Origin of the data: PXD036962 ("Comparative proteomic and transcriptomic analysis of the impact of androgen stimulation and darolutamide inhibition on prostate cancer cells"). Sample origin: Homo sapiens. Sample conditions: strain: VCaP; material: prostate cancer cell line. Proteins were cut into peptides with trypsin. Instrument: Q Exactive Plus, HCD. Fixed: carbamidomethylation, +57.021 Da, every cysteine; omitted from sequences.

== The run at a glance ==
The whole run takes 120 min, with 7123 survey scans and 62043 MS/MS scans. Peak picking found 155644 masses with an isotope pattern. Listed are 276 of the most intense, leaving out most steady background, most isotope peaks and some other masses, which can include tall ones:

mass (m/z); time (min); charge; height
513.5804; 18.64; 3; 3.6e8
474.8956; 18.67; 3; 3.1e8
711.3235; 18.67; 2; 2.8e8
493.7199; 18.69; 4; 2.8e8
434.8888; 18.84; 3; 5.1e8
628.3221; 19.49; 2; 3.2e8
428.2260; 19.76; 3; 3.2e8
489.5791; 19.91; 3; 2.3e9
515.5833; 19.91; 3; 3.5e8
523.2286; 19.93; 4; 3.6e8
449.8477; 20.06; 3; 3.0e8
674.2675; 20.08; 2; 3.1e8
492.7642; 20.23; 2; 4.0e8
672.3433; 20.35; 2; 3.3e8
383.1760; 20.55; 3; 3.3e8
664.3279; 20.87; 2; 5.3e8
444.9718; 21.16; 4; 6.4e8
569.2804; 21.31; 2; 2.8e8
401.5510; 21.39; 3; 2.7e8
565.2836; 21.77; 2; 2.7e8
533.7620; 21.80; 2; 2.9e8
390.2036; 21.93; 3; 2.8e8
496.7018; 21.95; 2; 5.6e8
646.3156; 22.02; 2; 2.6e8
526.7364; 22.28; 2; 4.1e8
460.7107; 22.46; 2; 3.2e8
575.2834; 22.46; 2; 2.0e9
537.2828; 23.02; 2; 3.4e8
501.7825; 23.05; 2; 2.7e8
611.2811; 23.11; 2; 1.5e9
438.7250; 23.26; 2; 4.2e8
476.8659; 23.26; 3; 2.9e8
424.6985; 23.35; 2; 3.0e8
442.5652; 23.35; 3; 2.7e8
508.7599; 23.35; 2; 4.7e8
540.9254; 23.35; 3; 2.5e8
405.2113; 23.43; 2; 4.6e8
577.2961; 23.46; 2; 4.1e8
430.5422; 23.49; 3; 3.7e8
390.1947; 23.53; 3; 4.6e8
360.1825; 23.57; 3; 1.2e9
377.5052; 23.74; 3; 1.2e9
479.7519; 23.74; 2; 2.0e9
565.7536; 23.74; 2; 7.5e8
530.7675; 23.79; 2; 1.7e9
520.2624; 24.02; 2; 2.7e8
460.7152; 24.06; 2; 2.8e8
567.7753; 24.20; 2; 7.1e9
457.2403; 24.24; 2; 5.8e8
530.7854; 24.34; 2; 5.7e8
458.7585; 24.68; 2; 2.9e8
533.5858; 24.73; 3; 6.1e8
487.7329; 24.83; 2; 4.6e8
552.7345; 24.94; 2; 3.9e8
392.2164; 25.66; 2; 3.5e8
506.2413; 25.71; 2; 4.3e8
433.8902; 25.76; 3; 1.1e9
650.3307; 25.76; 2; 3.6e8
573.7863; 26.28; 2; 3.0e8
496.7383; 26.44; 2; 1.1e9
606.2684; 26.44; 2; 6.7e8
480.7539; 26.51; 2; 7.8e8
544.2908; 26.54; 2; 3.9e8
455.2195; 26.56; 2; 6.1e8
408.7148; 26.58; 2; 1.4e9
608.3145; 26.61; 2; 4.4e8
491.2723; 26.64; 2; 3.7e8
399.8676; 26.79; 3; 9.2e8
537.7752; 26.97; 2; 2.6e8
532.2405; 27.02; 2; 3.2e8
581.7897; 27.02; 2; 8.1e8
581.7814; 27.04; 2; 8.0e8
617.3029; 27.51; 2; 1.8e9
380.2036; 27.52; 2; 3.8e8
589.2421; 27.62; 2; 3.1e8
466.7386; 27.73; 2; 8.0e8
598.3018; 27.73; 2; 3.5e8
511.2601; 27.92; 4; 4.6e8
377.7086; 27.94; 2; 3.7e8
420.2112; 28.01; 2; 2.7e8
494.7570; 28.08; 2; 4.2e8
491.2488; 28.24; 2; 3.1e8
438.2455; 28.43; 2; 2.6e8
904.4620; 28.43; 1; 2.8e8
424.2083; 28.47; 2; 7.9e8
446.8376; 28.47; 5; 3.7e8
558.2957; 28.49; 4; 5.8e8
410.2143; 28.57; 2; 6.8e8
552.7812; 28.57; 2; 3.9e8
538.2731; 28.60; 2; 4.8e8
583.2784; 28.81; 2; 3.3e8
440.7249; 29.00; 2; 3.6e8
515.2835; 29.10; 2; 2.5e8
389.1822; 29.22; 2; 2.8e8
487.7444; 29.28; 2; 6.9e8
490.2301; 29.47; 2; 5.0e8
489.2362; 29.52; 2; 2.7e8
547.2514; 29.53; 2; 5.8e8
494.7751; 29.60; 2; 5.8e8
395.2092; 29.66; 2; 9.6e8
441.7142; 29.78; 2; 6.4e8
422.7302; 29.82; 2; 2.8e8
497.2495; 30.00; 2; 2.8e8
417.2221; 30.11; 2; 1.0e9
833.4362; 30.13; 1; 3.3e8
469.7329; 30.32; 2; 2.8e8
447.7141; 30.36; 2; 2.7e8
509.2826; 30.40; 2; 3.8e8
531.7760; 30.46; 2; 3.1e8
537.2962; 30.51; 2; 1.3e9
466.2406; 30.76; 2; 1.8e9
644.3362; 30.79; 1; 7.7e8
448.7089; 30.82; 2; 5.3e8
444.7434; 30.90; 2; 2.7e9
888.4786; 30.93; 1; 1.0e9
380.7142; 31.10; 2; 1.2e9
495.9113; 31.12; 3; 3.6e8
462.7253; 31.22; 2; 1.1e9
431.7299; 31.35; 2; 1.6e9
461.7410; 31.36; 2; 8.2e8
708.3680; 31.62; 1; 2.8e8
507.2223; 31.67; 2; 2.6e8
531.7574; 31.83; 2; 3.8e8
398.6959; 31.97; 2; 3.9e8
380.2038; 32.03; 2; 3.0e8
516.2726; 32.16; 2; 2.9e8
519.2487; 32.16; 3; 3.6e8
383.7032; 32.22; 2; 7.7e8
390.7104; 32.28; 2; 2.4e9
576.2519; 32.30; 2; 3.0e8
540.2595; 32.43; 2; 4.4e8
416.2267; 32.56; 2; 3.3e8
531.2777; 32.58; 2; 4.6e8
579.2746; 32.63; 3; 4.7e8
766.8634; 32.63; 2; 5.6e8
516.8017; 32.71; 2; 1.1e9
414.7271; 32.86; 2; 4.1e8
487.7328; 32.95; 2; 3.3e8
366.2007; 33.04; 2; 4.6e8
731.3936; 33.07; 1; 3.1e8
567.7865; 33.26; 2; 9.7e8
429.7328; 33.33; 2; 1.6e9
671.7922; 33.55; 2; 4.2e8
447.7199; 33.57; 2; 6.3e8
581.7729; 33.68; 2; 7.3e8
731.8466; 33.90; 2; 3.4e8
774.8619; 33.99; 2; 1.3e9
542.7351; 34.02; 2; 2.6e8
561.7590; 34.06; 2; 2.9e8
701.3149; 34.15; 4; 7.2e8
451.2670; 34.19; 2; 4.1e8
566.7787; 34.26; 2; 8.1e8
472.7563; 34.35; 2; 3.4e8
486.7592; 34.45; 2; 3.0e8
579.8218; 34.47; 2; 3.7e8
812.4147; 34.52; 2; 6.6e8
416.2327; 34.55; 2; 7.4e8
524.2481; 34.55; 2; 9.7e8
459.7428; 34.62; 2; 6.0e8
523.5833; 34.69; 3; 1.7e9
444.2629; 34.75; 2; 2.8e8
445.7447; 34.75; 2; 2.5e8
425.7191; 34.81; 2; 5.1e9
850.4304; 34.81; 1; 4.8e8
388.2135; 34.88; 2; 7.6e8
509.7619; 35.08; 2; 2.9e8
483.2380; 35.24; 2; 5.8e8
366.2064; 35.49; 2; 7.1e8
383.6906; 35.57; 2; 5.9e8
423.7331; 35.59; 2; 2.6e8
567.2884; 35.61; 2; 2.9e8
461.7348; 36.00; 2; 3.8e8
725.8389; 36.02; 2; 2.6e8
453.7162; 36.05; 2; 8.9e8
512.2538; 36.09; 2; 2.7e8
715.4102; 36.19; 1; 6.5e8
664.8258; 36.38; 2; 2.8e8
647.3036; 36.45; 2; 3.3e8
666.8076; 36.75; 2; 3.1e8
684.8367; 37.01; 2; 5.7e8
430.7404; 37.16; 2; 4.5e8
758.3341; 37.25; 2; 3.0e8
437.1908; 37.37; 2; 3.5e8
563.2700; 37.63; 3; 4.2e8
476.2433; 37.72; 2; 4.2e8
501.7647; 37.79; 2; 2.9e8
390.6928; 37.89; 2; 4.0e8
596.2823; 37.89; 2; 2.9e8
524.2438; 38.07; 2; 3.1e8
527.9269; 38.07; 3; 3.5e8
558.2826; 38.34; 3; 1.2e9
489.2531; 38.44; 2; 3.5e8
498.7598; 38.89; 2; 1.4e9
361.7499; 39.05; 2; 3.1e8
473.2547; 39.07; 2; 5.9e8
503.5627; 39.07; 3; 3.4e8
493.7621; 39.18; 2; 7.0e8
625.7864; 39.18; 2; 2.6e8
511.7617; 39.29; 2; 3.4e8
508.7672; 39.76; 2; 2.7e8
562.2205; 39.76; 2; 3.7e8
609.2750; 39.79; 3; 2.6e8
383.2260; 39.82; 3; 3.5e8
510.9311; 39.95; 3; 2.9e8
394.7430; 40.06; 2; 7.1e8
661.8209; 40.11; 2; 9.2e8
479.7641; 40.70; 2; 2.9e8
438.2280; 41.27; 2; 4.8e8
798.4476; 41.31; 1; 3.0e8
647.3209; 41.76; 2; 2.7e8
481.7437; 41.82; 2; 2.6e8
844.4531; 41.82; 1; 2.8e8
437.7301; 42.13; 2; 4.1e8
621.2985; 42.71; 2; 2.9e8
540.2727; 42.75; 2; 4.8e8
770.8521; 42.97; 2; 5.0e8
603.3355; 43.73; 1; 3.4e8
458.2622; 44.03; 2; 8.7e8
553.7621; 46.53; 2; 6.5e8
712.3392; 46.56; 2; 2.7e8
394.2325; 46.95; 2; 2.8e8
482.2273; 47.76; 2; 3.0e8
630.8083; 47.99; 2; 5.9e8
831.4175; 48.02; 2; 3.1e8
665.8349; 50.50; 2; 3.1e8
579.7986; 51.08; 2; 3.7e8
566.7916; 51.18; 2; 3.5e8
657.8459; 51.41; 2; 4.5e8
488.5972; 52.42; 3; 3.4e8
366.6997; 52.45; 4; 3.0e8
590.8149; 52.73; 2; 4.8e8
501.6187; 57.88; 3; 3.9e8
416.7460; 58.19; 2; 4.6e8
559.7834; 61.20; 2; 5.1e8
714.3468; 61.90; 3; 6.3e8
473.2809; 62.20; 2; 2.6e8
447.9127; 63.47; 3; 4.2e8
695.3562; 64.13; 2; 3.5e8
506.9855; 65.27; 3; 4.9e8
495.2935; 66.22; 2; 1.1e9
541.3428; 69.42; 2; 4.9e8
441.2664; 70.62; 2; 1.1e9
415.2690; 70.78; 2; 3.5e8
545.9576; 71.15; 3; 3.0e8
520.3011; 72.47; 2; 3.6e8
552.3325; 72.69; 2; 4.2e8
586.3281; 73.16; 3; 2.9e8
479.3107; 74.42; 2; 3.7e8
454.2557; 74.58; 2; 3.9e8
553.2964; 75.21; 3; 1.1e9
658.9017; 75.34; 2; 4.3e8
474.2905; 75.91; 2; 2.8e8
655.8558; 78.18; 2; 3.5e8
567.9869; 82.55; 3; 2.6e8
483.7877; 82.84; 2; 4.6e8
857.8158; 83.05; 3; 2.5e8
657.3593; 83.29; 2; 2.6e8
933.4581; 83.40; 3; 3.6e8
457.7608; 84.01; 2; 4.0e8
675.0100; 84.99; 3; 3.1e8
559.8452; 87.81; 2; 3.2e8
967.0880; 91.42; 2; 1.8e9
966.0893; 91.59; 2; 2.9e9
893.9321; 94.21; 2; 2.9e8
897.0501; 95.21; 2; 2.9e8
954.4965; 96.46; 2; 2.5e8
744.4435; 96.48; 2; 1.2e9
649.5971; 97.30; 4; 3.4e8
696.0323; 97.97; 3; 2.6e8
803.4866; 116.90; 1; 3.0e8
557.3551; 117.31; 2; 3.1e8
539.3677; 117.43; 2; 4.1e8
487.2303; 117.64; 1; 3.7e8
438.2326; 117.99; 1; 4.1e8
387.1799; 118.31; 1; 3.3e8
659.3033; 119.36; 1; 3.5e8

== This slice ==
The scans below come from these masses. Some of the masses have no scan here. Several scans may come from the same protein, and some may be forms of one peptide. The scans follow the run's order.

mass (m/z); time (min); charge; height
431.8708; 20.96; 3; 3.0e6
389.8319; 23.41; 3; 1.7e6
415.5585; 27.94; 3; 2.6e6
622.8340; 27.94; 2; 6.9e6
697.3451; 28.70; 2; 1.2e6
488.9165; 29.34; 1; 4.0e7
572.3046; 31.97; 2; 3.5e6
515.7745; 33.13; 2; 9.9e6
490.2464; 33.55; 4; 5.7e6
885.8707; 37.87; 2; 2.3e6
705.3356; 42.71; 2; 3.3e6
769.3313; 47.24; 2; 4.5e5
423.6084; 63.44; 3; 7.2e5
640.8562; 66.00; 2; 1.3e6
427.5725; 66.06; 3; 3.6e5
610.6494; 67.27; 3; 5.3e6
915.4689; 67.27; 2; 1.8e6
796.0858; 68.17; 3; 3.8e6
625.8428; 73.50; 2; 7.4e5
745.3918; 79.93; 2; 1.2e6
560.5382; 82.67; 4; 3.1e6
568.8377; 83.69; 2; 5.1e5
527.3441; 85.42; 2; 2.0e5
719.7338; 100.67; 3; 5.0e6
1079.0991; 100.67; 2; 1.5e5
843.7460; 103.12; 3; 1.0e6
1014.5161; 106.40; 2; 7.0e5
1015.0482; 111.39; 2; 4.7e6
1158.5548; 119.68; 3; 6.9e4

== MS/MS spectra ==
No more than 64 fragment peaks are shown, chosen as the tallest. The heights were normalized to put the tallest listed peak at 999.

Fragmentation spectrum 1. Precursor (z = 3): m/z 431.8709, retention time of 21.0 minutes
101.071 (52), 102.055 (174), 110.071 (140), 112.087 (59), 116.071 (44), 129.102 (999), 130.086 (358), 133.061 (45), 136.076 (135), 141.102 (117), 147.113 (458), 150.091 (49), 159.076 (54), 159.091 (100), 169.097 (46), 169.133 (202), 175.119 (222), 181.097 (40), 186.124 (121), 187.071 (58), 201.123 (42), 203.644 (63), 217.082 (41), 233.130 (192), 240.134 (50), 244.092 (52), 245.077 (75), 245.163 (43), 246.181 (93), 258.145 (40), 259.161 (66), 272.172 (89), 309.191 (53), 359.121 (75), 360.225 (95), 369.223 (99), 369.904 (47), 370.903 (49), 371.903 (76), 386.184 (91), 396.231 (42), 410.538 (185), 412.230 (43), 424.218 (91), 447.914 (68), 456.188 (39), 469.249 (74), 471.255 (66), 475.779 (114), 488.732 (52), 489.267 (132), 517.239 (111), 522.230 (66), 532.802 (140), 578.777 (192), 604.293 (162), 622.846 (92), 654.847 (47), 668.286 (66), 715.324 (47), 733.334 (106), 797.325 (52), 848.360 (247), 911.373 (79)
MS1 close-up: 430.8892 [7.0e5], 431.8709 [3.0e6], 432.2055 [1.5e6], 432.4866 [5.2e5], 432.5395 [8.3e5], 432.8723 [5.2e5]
Call: M[Oxidation]LGKDEDENVK [0.99]
What each peak is:
E immonium 102.055
y1-H2O 129.102
y1-NH3 130.086
y1 147.113
a2 233.130
y2 246.181
internal DEN 359.121
y3 360.225
parent-CH4SO+++ 410.538
y4-H2O 471.255
y8++ 488.732
y4 489.267
y9++ 517.239
y5 604.293
y6-H2O 715.324
y6 733.334
y7 848.360

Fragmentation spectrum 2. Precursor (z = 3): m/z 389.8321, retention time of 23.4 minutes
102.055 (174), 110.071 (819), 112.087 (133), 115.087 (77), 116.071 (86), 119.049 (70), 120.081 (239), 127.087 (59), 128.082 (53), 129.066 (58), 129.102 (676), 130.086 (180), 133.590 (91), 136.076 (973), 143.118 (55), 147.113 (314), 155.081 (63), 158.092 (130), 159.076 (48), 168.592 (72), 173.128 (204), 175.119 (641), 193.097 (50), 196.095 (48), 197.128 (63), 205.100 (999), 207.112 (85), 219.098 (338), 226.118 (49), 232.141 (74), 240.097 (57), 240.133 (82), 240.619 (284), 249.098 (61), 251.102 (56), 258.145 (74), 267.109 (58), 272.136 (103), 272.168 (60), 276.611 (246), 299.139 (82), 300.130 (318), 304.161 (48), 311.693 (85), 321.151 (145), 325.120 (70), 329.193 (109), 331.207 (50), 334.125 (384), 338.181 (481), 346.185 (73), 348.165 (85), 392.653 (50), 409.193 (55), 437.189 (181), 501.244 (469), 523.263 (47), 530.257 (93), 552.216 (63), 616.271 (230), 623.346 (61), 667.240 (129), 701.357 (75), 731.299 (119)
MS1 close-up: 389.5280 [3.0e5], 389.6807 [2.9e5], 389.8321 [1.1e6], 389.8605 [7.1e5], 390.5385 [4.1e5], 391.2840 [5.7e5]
Call: [Formyl]-DRHDDYYR [0.85]
What each peak is:
H immonium 110.071
R-NH3 immonium 112.087
Y immonium 136.076
y1-NH3 158.092
y1 175.119
b3++ 219.098
a2 272.136
b4++ 276.611
b2 300.130
b5-H2O++ 325.120
b5++ 334.125
y2 338.181
a3 409.193
b3 437.189
y3 501.244
b4 552.216
y4 616.271
b5 667.240
y5 731.299

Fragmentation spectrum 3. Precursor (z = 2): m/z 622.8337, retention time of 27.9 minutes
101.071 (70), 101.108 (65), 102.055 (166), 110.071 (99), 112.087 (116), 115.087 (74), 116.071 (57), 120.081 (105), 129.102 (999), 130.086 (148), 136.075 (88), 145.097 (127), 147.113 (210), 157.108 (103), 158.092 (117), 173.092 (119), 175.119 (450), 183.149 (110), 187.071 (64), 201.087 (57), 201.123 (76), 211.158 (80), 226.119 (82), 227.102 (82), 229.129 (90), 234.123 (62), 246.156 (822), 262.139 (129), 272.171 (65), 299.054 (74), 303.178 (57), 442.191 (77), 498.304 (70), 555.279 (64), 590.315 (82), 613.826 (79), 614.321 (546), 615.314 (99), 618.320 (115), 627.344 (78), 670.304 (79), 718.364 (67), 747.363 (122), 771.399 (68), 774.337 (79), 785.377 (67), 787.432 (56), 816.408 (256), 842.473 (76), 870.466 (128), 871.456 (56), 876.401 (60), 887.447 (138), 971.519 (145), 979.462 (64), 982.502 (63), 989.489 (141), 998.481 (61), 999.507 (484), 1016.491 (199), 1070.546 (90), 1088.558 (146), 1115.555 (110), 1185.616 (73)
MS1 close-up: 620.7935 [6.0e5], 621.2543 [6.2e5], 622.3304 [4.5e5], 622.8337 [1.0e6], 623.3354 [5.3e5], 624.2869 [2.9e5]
Call: RVLEEGSVEAR [0.99]
What each peak is:
E immonium 102.055
R-NH3 immonium 112.087
y1-H2O 157.108
y1-NH3 158.092
internal EA-CO 173.092
y1 175.119
internal EG 187.071
internal EA 201.087
y2-NH3 229.129
y2 246.156
b4 498.304
parent-H2O++ 613.826
parent-NH3++ 614.321
y6 618.320
b5 627.344
y7 747.363
b7 771.399
a8 842.473
b8 870.466
y8 876.401
a9 971.519
y9 989.489
b9 999.507
b10 1070.546
y10 1088.558

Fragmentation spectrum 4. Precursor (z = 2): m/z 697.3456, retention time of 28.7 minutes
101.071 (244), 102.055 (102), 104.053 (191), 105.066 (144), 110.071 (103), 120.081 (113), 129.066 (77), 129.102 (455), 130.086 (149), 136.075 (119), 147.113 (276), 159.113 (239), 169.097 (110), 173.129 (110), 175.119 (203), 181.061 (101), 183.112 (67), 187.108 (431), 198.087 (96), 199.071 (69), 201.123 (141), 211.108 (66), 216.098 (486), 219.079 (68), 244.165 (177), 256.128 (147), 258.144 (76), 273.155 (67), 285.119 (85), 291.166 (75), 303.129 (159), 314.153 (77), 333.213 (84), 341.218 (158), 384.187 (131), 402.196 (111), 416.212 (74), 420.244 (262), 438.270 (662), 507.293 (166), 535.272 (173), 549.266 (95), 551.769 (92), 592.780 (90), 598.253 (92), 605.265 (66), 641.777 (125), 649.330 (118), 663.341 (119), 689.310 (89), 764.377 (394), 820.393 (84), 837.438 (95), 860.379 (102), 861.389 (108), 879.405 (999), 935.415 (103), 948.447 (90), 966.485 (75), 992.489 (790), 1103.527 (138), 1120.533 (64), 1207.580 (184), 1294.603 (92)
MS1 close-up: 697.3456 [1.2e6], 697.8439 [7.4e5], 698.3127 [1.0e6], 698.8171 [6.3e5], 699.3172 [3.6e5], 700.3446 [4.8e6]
Call: VSSQIDTQDSSVK [0.99]
What each peak is:
Q immonium 101.071
y1-H2O 129.102
y1-NH3 130.086
y1 147.113
a2 159.113
b2-H2O 169.097
b2 187.108
internal SQ-H2O 198.087
internal SQ 216.098
b3-H2O 256.128
internal SSQ-H2O 285.119
internal SSQ 303.129
y3 333.213
b4-H2O 384.187
b4 402.196
internal SSQI 416.212
y4 420.244
y5 535.272
y10-H2O++ 551.769
y7 764.377
y8-H2O 861.389
y8 879.405
y9 992.489
y10-NH3 1103.527
y11 1207.580
y12 1294.603

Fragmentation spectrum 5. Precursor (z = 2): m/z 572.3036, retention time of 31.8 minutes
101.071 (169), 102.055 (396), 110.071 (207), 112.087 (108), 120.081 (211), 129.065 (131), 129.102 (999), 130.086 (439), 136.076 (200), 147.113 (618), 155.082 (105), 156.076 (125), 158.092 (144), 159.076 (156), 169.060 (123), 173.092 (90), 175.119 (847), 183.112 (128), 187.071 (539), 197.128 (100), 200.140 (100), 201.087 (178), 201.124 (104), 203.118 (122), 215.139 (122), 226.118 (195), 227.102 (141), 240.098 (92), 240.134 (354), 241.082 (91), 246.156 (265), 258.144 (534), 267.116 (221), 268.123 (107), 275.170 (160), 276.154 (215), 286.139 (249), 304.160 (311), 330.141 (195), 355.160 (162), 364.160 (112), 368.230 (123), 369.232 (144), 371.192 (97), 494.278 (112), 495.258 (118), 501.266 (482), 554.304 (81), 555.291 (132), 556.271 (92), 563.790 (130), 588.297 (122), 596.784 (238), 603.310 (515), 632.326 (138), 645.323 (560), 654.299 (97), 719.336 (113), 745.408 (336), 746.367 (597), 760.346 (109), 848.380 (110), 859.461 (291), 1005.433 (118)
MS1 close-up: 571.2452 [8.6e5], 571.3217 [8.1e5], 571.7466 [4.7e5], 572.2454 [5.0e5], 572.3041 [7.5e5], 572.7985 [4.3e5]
Call: [Formyl]-QNKLEQVEK [0.80]
What each peak is:
Q immonium 101.071
E immonium 102.055
a1 129.065
y1-H2O 129.102
y1-NH3 130.086
y1 147.113
y2-H2O 258.144
y2 276.154
y8++ 494.278
b4-NH3 495.258
parent-NH3++ 563.790
y5 632.326
y6 745.408

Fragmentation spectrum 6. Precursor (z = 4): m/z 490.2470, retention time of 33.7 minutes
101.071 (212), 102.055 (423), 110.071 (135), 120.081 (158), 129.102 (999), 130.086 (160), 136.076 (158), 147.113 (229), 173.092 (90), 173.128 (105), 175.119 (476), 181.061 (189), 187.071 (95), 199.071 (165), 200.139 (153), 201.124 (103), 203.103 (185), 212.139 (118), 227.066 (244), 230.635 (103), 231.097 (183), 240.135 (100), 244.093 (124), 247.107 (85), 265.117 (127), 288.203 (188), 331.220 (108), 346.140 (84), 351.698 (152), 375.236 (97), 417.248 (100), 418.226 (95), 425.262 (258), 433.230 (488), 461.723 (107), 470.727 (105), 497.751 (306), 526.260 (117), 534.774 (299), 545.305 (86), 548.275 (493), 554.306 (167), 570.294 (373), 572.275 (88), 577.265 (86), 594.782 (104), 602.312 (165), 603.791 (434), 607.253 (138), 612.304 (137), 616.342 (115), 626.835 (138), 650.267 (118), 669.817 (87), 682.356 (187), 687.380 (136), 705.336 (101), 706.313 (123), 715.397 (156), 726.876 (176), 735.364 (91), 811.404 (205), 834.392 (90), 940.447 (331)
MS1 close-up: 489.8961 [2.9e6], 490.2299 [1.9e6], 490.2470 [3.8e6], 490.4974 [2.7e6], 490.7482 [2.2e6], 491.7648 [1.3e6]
Call: M[Oxidation]KTEAELAKEEQEHLR [0.99]
What each peak is:
Q immonium 101.071
E immonium 102.055
H immonium 110.071
y1 175.119
b2-CH4SO 212.139
y2 288.203
y10+++ 418.226
y3 425.262
y7-H2O++ 461.723
y7++ 470.727
y8-NH3++ 526.260
y8++ 534.774
y4 554.306
y9++ 570.294
b5 577.265
y10++ 626.835
y5 682.356
b6 706.313
y12++ 726.876
y6 811.404
y7 940.447

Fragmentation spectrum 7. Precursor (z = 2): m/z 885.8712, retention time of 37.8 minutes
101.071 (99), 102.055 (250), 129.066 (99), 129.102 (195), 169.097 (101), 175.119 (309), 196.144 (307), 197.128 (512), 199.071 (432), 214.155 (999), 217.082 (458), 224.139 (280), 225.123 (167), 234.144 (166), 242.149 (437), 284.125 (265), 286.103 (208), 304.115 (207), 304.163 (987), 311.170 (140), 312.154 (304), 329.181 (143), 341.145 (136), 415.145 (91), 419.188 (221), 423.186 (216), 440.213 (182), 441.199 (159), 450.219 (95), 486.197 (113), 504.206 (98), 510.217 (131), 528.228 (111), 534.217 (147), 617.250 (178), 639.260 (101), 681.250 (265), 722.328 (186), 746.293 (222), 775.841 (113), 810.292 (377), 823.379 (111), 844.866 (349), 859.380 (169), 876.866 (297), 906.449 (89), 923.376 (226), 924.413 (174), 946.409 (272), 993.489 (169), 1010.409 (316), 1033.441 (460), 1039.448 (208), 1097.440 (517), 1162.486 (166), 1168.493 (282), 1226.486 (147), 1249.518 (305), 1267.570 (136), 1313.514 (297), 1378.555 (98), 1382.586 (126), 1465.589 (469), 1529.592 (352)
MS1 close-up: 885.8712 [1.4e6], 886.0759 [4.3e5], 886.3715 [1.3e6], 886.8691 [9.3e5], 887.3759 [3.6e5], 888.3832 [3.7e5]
Call: QLSESESSLEM[Oxidation]DDER [0.99]
What each peak is:
a1 101.071
E immonium 102.055
y1 175.119
internal SE-H2O 199.071
a2 214.155
internal SE 217.082
b2-H2O 224.139
b2-NH3 225.123
b2 242.149
internal SES-H2O 286.103
internal SES 304.115
y2 304.163
b3-H2O 311.170
b3-NH3 312.154
b3 329.181
y3 419.188
b4-H2O 440.213
b4-NH3 441.199
b5-NH3 528.228
y4 534.217
y5-CH4SO 617.250
y5 681.250
y6-CH4SO 746.293
y6 810.292
y7-CH4SO 859.380
parent-H2O++ 876.866
y7 923.376
y8-CH4SO 946.409
y8 1010.409
y9-CH4SO 1033.441
y9 1097.440
y10-CH4SO 1162.486
y10 1226.486
y11-CH4SO 1249.518
y11 1313.514
y12-CH4SO 1378.555
y13-CH4SO 1465.589
y13 1529.592

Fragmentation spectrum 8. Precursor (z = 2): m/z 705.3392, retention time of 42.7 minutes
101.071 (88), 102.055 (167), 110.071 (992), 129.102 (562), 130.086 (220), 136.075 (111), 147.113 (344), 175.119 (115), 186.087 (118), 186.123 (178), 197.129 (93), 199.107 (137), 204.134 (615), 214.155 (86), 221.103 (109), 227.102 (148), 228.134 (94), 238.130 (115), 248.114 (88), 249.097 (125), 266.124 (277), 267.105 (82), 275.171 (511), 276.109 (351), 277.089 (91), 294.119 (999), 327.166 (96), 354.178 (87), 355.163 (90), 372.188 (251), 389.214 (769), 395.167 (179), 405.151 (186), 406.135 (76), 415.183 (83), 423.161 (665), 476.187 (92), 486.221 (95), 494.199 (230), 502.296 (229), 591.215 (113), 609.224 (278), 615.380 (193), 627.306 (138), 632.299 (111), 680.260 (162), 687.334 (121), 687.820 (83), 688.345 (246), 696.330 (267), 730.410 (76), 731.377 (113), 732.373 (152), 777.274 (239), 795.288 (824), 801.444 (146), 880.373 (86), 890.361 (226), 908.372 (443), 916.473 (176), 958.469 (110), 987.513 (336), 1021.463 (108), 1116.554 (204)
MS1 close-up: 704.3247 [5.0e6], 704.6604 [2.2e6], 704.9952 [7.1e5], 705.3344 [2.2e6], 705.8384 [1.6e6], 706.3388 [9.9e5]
Call: [Formyl]-QHEADADLINAGK [0.90]
What each peak is:
Q immonium 101.071
E immonium 102.055
H immonium 110.071
y1-H2O 129.102
y1-NH3 130.086
y1 147.113
internal NA 186.087
y2-H2O 186.123
y2 204.134
internal IN 228.134
a2 266.124
y3 275.171
b2-H2O 276.109
b2-NH3 277.089
b2 294.119
y4-NH3 372.188
y4 389.214
a3 395.167
b3-H2O 405.151
b3-NH3 406.135
internal DADL 415.183
b3 423.161
b4-H2O 476.187
b4 494.199
y5 502.296
b5-H2O 591.215
b5 609.224
y6 615.380
y12++ 627.306
b6 680.260
parent-H2O++ 696.330
y7 730.410
b7-H2O 777.274
b7 795.288
y8 801.444
a8 880.373
b8-H2O 890.361
b8 908.372
y9 916.473
y10 987.513
b9 1021.463
y11 1116.554

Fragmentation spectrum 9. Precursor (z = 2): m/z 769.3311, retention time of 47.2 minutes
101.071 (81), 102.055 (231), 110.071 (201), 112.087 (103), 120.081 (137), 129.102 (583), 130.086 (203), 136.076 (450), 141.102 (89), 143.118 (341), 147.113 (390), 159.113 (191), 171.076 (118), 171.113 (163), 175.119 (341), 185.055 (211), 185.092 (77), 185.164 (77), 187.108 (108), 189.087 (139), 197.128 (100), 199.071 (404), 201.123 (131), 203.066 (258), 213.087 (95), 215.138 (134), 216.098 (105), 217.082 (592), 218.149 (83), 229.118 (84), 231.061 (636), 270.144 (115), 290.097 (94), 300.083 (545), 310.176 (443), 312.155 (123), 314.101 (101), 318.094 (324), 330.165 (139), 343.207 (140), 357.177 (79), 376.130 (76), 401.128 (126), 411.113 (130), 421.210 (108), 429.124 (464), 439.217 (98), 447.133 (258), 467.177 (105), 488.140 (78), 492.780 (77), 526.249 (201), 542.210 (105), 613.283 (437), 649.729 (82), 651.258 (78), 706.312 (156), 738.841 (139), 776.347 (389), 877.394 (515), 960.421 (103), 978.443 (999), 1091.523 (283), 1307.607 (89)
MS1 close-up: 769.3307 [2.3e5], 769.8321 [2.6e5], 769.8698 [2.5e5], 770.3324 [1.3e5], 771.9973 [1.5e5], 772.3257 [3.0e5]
Call: DDSELTTYSSEYK [0.99]
What each peak is:
E immonium 102.055
y1-H2O 129.102
y1-NH3 130.086
Y immonium 136.076
y1 147.113
internal SE-CO 189.087
internal LT-H2O 197.128
internal SE-H2O 199.071
a2 203.066
internal LT 215.138
internal SE 217.082
b2 231.061
a3 290.097
b3-H2O 300.083
y2 310.176
internal SEL-H2O 312.155
b3 318.094
internal SEL 330.165
y3-H2O 421.210
b4-H2O 429.124
y3 439.217
b4 447.133
internal YSSE 467.177
y4 526.249
b5-H2O 542.210
y5 613.283
y6 776.347
y7 877.394
y8-H2O 960.421
y8 978.443
y9 1091.523
y11 1307.607

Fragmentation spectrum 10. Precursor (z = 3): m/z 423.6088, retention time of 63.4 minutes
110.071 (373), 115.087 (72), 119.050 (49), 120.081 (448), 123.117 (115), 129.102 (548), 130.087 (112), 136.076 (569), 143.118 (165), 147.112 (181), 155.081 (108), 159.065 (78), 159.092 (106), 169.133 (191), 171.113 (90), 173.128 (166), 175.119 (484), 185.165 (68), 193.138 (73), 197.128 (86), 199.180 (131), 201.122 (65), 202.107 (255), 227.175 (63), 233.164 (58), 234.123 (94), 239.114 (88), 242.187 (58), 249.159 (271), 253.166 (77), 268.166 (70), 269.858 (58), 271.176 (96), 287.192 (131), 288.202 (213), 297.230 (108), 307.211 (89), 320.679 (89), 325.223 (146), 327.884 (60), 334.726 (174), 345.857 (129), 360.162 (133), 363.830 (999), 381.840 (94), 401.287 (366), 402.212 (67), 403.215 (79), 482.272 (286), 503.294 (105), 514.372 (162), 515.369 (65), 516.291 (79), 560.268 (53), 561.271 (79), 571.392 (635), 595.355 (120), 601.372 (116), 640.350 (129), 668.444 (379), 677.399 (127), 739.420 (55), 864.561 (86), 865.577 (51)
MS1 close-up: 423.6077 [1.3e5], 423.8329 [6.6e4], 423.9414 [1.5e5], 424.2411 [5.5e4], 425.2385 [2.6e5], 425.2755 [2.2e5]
Call: YIKPVPGLLLR [0.99]
What each peak is:
Y immonium 136.076
y1 175.119
a2 249.159
internal PGL 268.166
y2-NH3 271.176
y2 288.202
internal KPV 325.223
y6++ 334.726
y3 401.287
y4 514.372
y5 571.392
b5 601.372
y6 668.444
y8 864.561

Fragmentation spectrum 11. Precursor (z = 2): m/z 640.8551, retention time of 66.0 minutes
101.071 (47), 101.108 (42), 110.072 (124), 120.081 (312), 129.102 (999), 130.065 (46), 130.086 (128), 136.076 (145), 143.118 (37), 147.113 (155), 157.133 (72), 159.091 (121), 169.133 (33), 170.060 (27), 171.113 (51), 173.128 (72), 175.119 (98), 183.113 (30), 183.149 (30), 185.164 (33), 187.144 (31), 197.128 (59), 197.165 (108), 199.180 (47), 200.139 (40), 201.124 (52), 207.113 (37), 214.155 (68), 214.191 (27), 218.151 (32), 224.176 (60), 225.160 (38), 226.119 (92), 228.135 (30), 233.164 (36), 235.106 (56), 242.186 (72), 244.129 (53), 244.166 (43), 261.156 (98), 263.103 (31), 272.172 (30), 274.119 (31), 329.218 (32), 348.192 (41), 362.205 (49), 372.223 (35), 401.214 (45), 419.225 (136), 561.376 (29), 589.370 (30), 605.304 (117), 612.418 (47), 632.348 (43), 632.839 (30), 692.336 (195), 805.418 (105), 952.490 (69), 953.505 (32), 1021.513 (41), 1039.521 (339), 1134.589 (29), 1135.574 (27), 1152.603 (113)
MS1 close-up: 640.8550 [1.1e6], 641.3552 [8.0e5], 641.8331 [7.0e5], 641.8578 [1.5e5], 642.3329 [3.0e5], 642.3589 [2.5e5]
Call: KLSFLSWGTNK [0.99]
What each peak is:
a1 101.108
F immonium 120.081
y1-H2O 129.102
y1-NH3 130.086
y1 147.113
W immonium 159.091
internal LS-CO 173.128
internal LS-H2O 183.113
internal LS 201.124
internal SF-CO 207.113
a2 214.191
b2-H2O 224.176
b2-NH3 225.160
internal SF 235.106
b2 242.186
y2-NH3 244.129
y2 261.156
internal SW 274.119
b3 329.218
internal LSF 348.192
y3 362.205
y4-H2O 401.214
y4 419.225
a5 561.376
b5 589.370
y5 605.304
y6 692.336
y7 805.418
y8 952.490
y9-H2O 1021.513
y9 1039.521
b10 1134.589
y10-NH3 1135.574
y10 1152.603

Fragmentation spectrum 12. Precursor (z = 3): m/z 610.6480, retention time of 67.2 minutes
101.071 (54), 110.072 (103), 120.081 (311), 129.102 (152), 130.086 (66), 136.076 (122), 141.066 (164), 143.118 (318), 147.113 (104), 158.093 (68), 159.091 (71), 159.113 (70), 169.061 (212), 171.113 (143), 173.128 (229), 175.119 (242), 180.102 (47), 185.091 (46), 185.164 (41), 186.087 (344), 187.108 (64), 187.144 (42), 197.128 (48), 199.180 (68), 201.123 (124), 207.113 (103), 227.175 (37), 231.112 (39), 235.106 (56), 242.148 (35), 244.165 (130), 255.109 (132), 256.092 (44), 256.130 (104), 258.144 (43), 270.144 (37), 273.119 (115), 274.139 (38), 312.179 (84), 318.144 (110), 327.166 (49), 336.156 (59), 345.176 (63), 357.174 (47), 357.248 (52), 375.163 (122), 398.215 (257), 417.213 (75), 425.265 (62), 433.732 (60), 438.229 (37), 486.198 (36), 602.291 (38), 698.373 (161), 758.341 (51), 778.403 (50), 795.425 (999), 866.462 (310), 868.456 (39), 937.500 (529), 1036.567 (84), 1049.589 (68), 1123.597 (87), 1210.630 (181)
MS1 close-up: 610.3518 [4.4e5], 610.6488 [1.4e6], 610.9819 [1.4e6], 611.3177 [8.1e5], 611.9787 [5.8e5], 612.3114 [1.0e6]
Call: ANSFTVSSVAAPSWLHR [0.99]
What each peak is:
H immonium 110.072
F immonium 120.081
internal VA-CO 143.118
a2 158.093
W immonium 159.091
internal VS-CO 159.113
b2-NH3 169.061
internal VA 171.113
internal TV-CO 173.128
y1 175.119
internal PS 185.091
b2 186.087
internal VS 187.108
internal TV 201.123
internal SF-CO 207.113
internal SF 235.106
internal VAA 242.148
b3-H2O 255.109
b3-NH3 256.092
internal APS 256.130
internal SVA 258.144
b3 273.119
internal VSS 274.139
y2 312.179
internal SFT-H2O 318.144
internal AAPS 327.166
internal SFT 336.156
internal SSVA 345.176
y6++ 398.215
y3 425.265
y7++ 433.732
b6-H2O 602.291
y5 698.373
y6-NH3 778.403
y6 795.425
y7 866.462
y8 937.500
y9 1036.567
y10 1123.597
y11 1210.630

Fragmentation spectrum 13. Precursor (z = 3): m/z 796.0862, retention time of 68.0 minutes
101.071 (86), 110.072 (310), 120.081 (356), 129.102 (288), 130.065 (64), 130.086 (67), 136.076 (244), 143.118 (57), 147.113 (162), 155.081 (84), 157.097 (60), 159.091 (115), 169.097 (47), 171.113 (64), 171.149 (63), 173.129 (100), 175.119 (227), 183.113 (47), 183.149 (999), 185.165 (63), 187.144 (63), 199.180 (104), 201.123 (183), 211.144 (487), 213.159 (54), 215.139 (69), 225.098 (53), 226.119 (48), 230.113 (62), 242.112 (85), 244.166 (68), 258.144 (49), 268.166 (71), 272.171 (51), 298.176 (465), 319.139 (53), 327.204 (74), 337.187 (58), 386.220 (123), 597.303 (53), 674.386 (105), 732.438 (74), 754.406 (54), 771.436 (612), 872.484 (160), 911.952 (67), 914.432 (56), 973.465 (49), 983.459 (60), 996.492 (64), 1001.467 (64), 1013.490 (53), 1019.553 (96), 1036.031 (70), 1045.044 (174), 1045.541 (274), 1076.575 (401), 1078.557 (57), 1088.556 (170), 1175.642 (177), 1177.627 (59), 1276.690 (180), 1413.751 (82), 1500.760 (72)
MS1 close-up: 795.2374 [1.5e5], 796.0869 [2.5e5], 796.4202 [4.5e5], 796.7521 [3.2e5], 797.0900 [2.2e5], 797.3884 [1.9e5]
Call: PISPGLSYASHTVGFTPPTSLTR [0.99]
What each peak is:
H immonium 110.072
F immonium 120.081
internal VG-CO 129.102
Y immonium 136.076
internal GL-CO 143.118
internal PG 155.081
internal VG 157.097
internal GL 171.113
internal IS-CO 173.129
y1 175.119
internal IS-H2O 183.113
a2 183.149
internal LT-CO 187.144
internal IS 201.123
b2 211.144
internal LT 215.139
internal SH 225.098
internal SPG 242.112
internal GLS 258.144
internal PGL 268.166
b3 298.176
y7++ 386.220
b12-H2O++ 597.303
y6 674.386
y7-NH3 754.406
y7 771.436
y8 872.484
y9 1019.553
y20-H2O++ 1036.031
y20++ 1045.044
y20++ isotope 1045.541
y10 1076.575
y21++ 1088.556
y11 1175.642
y12 1276.690
y13 1413.751

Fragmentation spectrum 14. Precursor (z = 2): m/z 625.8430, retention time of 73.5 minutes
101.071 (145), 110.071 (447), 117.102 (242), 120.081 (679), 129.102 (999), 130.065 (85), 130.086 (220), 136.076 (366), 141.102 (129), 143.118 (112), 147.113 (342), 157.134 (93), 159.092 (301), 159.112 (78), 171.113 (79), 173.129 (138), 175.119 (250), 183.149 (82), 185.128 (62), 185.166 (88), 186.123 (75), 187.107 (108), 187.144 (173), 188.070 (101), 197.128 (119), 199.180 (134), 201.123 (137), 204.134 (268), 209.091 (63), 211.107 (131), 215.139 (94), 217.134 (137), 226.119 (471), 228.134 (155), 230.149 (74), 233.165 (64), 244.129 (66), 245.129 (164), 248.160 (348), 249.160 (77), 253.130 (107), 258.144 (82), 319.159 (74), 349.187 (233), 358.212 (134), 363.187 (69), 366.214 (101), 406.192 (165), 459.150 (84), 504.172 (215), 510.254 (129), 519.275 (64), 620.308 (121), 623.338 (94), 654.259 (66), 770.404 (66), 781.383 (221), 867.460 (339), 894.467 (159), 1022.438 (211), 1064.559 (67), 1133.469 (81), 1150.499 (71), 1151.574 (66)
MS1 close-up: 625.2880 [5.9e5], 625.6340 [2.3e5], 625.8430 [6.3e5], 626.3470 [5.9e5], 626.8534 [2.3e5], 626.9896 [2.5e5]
Call: no confident match

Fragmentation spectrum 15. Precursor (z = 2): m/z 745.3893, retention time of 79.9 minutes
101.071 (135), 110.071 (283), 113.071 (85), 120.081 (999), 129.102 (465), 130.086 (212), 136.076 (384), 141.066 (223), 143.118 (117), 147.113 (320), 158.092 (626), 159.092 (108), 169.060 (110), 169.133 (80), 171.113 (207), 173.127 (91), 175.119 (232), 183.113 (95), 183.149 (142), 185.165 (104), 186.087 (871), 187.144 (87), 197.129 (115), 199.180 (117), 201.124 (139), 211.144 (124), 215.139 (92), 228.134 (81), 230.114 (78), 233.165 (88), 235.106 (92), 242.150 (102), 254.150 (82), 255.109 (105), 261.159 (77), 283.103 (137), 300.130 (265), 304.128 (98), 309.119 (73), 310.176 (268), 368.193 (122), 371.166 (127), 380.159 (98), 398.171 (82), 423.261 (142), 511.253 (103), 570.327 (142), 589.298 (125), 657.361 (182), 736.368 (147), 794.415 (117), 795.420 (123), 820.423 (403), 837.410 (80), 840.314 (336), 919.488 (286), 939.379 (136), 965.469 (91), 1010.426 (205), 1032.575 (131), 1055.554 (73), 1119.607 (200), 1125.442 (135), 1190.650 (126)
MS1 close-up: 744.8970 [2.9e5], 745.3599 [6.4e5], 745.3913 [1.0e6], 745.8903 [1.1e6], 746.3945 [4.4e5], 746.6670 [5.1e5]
Call: NANASLVYSFLYK [0.99]
What each peak is:
F immonium 120.081
y1-H2O 129.102
y1-NH3 130.086
Y immonium 136.076
y1 147.113
a2 158.092
b2-NH3 169.060
internal SL-CO 173.127
internal SL-H2O 183.113
b2 186.087
internal SL 201.124
internal FL-CO 233.165
internal SF 235.106
internal FL 261.159
b3-NH3 283.103
b3 300.130
y2 310.176
b4 371.166
internal YSF-H2O 380.159
internal YSF 398.171
y3 423.261
internal YSFL 511.253
y4 570.327
y5 657.361
y6 820.423
y7 919.488
y8 1032.575
y9 1119.607
y10 1190.650

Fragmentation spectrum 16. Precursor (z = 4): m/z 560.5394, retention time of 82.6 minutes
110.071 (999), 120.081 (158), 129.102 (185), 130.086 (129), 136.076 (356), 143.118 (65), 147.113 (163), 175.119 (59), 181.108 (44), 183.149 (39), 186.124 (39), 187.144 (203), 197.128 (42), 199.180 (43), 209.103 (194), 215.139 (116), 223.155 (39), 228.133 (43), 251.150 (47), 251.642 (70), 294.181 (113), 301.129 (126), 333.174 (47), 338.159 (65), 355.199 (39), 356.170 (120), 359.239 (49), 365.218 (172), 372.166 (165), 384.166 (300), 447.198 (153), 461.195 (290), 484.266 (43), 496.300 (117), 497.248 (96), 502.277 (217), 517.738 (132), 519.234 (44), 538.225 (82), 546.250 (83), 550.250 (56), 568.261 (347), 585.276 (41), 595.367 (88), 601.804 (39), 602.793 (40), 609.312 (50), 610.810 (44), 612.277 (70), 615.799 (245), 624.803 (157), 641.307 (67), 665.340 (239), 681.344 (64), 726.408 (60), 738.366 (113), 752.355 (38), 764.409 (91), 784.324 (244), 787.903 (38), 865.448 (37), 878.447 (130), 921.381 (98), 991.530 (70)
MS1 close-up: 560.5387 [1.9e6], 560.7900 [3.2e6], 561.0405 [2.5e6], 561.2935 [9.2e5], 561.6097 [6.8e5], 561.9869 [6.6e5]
Call: [Formyl]-FAHIDGDHLTLLNVYHAFK [0.75]
What each peak is:
H immonium 110.071
F immonium 120.081
y1-H2O 129.102
y1-NH3 130.086
Y immonium 136.076
y1 147.113
internal AH-CO 181.108
internal LT-CO 187.144
internal LT-H2O 197.128
internal AH 209.103
internal LT 215.139
internal HI-CO 223.155
internal LN 228.133
internal HI 251.150
y4++ 251.642
y2 294.181
internal YH 301.129
y5++ 333.174
a3 356.170
y3 365.218
internal YHA 372.166
b3 384.166
b8++ 461.195
y4-H2O 484.266
b4 497.248
y4 502.277
b9++ 517.738
internal YHAF 519.234
b10++ 568.261
b5 612.277
b11-H2O++ 615.799
b11++ 624.803
y5 665.340
b12++ 681.344
b13++ 738.366
y6 764.409
b7 784.324
b14++ 787.903
y7 878.447
b8 921.381
y8 991.530

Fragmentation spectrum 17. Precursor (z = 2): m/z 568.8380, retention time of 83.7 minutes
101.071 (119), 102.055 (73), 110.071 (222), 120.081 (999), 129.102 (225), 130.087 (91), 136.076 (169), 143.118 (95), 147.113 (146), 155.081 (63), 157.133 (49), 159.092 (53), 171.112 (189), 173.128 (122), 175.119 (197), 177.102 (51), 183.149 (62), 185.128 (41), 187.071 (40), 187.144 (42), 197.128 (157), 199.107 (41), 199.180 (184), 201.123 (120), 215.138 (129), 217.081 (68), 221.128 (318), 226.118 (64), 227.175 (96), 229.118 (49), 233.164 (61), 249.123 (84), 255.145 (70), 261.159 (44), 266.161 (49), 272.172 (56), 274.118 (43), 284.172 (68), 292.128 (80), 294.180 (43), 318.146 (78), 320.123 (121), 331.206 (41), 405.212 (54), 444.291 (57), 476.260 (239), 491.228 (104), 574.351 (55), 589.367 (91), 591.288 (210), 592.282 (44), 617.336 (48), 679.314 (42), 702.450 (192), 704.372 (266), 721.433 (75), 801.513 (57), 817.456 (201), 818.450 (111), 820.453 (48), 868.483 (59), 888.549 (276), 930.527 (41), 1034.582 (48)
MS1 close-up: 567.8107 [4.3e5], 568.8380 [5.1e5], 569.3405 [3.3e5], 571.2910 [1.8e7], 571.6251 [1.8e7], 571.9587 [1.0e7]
Call: TFSVLSTLIR [0.99]
What each peak is:
F immonium 120.081
y1 175.119
a2 221.128
b2 249.123
b3-H2O 318.146
y5 589.367
y6 702.450
y7 801.513
y8 888.549

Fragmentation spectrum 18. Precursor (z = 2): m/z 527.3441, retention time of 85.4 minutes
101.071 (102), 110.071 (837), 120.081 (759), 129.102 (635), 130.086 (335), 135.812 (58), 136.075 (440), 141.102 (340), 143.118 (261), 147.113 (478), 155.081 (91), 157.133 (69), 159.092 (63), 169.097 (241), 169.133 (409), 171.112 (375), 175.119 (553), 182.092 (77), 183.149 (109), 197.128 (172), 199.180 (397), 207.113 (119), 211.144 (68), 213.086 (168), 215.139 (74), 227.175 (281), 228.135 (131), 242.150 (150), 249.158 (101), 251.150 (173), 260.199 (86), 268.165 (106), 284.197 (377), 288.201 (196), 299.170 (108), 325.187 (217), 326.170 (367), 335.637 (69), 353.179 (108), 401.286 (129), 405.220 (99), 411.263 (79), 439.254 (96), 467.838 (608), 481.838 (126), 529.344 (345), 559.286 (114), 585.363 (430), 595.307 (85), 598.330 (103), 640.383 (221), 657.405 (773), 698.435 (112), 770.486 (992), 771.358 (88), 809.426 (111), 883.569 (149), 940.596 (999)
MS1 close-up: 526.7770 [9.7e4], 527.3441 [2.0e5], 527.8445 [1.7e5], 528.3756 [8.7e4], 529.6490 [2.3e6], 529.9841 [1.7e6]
Call: IGILQQLLR [0.99]
What each peak is:
Q immonium 101.071
a2 143.118
b2 171.112
y1 175.119
b3 284.197
y2 288.201
y3 401.286
y4 529.344
y5 657.405
y6 770.486
y7 883.569
y8 940.596

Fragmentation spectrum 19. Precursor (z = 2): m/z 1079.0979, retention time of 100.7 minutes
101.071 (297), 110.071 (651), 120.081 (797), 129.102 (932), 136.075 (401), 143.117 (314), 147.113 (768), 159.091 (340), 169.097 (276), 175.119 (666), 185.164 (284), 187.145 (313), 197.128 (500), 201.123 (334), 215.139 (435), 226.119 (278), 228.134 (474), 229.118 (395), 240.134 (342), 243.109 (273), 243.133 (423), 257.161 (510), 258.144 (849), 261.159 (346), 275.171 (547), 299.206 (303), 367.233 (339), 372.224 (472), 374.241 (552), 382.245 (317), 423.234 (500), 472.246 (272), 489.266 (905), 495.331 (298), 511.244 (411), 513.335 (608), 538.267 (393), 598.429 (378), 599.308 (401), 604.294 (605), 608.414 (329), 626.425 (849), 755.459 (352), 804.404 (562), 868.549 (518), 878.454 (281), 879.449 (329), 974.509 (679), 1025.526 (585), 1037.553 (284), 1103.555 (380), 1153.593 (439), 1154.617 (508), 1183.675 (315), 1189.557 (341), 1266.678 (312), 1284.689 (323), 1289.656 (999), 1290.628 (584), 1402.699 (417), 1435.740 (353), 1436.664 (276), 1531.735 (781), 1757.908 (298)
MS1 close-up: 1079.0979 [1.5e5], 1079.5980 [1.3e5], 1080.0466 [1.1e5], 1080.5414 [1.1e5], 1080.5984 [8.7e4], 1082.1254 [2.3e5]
Call: KGLTLIELWEGLTVDDVQK [0.99]
What each peak is:
Q immonium 101.071
y1-H2O 129.102
y1 147.113
W immonium 159.091
b2-NH3 169.097
internal LT-CO 187.145
internal LT-H2O 197.128
internal TV 201.123
internal LT 215.139
internal VQ 228.134
internal IE 243.133
y2-H2O 257.161
y2-NH3 258.144
y2 275.171
b3 299.206
y3 374.241
b4-H2O 382.245
y4-NH3 472.246
y4 489.266
b5-H2O 495.331
b5 513.335
a6 598.429
y5 604.294
b6-H2O 608.414
b6 626.425
b7 755.459
y7 804.404
b8 868.549
y9 974.509
y10 1103.555
b10 1183.675
y11 1289.656
y12 1402.699
y13 1531.735
y15 1757.908

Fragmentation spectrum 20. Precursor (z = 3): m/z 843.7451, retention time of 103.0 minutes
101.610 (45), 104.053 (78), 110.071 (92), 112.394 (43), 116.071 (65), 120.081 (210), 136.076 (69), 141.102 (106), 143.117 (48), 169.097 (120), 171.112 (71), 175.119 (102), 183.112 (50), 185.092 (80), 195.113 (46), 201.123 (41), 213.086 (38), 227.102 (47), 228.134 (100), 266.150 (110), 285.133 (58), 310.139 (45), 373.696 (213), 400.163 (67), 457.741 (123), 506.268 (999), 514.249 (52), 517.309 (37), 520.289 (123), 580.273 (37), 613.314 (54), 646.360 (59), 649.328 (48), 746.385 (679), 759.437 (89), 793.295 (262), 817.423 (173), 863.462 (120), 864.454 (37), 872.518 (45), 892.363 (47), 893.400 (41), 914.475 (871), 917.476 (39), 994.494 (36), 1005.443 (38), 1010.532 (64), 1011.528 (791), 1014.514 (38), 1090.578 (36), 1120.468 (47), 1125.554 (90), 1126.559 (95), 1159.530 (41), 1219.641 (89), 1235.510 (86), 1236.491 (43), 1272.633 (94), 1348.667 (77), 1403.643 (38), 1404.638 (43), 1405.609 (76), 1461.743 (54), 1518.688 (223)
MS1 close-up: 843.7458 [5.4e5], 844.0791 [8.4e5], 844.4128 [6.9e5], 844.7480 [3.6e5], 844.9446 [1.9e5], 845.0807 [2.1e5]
Call: LGIDDLVHFDFMDPPAPETLMR [0.99]
What each peak is:
M immonium 104.053
H immonium 110.071
F immonium 120.081
internal PA-CO 141.102
a2 143.117
internal PA 169.097
b2 171.112
y1 175.119
internal DP-CO 185.092
internal PP 195.113
internal DP 213.086
internal PE 227.102
internal PPA 266.150
internal HF 285.133
internal DPP 310.139
y6++ 373.696
internal HFD 400.163
y8++ 457.741
y9++ 506.268
b5 514.249
y4 520.289
y5 649.328
y6 746.385
y7 817.423
b8 863.462
y15-H2O++ 893.400
y8 914.475
y9-NH3 994.494
b9 1010.532
y9 1011.528
b10 1125.554
y10 1126.559
b11 1272.633
b13 1518.688

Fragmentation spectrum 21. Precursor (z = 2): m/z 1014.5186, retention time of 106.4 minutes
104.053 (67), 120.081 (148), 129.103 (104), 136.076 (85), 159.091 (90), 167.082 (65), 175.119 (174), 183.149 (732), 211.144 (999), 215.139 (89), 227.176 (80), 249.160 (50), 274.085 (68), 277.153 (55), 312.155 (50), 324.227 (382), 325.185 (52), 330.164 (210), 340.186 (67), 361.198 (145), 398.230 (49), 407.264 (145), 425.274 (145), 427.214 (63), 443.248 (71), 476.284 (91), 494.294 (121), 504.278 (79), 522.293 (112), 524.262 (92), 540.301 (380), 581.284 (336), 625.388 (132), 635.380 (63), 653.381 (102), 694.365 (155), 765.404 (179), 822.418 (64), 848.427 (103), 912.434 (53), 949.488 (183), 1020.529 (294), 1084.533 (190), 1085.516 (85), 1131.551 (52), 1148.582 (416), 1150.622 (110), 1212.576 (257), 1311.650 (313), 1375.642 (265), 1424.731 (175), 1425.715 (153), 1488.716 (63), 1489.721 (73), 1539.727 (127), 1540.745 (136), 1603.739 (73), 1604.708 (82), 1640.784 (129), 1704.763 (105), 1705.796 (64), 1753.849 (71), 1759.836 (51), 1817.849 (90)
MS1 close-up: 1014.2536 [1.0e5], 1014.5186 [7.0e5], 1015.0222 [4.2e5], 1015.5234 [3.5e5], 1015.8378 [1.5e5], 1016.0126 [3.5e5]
Call: PLLTDLYQATM[Oxidation]ALGYWR [0.99]
What each peak is:
M immonium 104.053
Y immonium 136.076
W immonium 159.091
y1 175.119
a2 183.149
b2 211.144
internal LT 215.139
internal LL 227.176
internal LY-CO 249.160
internal LY 277.153
internal LTD-H2O 312.155
b3 324.227
internal LTD 330.164
y2 361.198
b4-H2O 407.264
b4 425.274
internal LLTD 443.248
b5-H2O 522.293
y3 524.262
b5 540.301
y4 581.284
a6 625.388
b6-H2O 635.380
b6 653.381
y5 694.365
y6 765.404
y7 912.434
y8-CH4SO 949.488
y9-CH4SO 1020.529
y9 1084.533
y10-CH4SO 1148.582
y10 1212.576
y11-CH4SO 1311.650
y11 1375.642
y12-CH4SO 1424.731
y12 1488.716
y12 isotope 1489.721
y13 1603.739

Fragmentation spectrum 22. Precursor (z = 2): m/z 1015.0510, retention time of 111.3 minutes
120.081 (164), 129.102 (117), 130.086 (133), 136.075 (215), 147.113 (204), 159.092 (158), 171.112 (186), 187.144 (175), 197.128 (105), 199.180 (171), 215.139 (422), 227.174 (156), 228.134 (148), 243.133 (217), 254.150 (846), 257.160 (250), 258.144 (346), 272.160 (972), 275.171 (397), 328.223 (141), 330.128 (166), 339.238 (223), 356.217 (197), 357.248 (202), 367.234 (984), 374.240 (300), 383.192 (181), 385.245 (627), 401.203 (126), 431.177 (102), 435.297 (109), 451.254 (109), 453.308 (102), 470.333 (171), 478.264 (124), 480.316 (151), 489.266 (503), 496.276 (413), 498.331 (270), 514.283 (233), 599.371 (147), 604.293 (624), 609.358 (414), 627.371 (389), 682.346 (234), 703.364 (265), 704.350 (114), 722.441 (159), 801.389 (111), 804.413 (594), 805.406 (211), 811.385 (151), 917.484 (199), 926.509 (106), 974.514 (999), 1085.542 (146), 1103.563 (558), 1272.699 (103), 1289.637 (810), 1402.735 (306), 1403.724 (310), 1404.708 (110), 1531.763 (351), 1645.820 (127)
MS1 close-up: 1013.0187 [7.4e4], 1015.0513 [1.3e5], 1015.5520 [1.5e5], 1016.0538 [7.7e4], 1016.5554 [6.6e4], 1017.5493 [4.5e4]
Against scan 19, the neutral mass is about 128.09 Da lighter. Shared peaks include that scan's y3, y4, y5, y7, y9, y10, y11 and y13. Moved by the same mass: that scan's b3 to 171.112 (b2 here), b5 to 385.245 (b4 here), b6 to 498.331 (b5 here), b7 to 627.371 (b6 here).
Call: GLTLIELWEGLTVDDVQK [0.99]
What each peak is:
y1-H2O 129.102
y1-NH3 130.086
y1 147.113
W immonium 159.092
b2 171.112
internal LT-CO 187.144
internal LT-H2O 197.128
internal LI-CO 199.180
internal LT 215.139
internal LI 227.174
internal VQ 228.134
internal IE 243.133
b3-H2O 254.150
y2-H2O 257.160
y2-NH3 258.144
b3 272.160
y2 275.171
internal LTL 328.223
internal VDD 330.128
internal LIE 356.217
a4 357.248
b4-H2O 367.234
y3 374.240
b4 385.245
internal EGLT 401.203
internal TVDD 431.177
a5 470.333
b5-H2O 480.316
y4 489.266
b5 498.331
y5 604.293
b6-H2O 609.358
b6 627.371
y6 703.364
b7-H2O 722.441
y7 804.413
y8 917.484
y9 974.514
y10-H2O 1085.542
y10 1103.563
y11 1289.637
y12 1402.735
y13 1531.763

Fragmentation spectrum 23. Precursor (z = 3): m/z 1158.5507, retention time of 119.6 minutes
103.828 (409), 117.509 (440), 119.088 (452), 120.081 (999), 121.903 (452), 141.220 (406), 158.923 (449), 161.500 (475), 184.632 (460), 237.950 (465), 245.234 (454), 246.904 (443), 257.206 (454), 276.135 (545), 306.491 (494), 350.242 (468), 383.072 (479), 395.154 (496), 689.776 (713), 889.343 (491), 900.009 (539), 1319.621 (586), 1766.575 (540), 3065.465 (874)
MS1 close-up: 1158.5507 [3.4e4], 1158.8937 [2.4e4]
Call: no reliable match

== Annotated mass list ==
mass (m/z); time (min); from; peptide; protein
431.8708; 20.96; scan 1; M[Oxidation]LGKDEDENVK; NOP14
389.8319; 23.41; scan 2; [Formyl]-DRHDDYYR; CPSF6
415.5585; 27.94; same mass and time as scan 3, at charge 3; RVLEEGSVEAR; CCDC124
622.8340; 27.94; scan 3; RVLEEGSVEAR; CCDC124
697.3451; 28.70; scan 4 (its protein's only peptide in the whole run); VSSQIDTQDSSVK; ZNF239 (rests on one peptide)
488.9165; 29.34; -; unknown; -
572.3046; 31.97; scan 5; [Formyl]-QNKLEQVEK (uncertain); ATP5PO, if the peptide is right
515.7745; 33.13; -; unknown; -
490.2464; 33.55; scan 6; M[Oxidation]KTEAELAKEEQEHLR; NOP14
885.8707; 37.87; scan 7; QLSESESSLEM[Oxidation]DDER; CCDC6
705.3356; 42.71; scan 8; [Formyl]-QHEADADLINAGK; OXCT1
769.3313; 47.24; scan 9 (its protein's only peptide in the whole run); DDSELTTYSSEYK; SDK1 (rests on one peptide)
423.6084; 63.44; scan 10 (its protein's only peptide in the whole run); YIKPVPGLLLR; PDZD8 (rests on one peptide)
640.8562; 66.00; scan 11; KLSFLSWGTNK; RHPN2 (or a close relative)
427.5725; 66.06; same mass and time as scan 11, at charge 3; KLSFLSWGTNK; RHPN2 (or a close relative)
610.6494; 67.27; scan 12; ANSFTVSSVAAPSWLHR; HDLBP
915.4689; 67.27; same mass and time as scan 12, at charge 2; ANSFTVSSVAAPSWLHR; HDLBP
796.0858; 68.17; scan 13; PISPGLSYASHTVGFTPPTSLTR; CCDC6
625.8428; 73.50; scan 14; unknown; -
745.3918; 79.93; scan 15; NANASLVYSFLYK; AP1M2
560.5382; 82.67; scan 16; [Formyl]-FAHIDGDHLTLLNVYHAFK (uncertain); DHX15, if the peptide is right
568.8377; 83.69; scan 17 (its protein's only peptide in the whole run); TFSVLSTLIR; ZNF584 (rests on one peptide)
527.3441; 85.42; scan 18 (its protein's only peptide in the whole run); IGILQQLLR; TROAP (rests on one peptide)
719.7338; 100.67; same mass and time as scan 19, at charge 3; KGLTLIELWEGLTVDDVQK; OXCT1
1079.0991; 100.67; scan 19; KGLTLIELWEGLTVDDVQK; OXCT1
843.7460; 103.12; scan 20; LGIDDLVHFDFMDPPAPETLMR; DHX15
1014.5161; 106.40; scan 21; PLLTDLYQATM[Oxidation]ALGYWR; NAPRT
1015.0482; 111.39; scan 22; GLTLIELWEGLTVDDVQK; OXCT1
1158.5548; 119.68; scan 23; unknown; -

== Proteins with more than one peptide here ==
- Scans 1 and 6: 2 peptides of Nucleolar protein 14 (NOP14, P78316). These scans cover residues 272-287 and 297-307 of its 857 residues.
- Scans 7 and 13: 2 peptides of Coiled-coil domain-containing protein 6 (CCDC6, Q16204). These scans cover residues 321-335 and 365-387 of its 474 residues.
- Scans 8, 19 and 22: 3 peptides of Succinyl-CoA:3-ketoacid coenzyme A transferase 1, mitochondrial (OXCT1, P55809). These scans cover residues 356-368 and 482-500 of its 520 residues.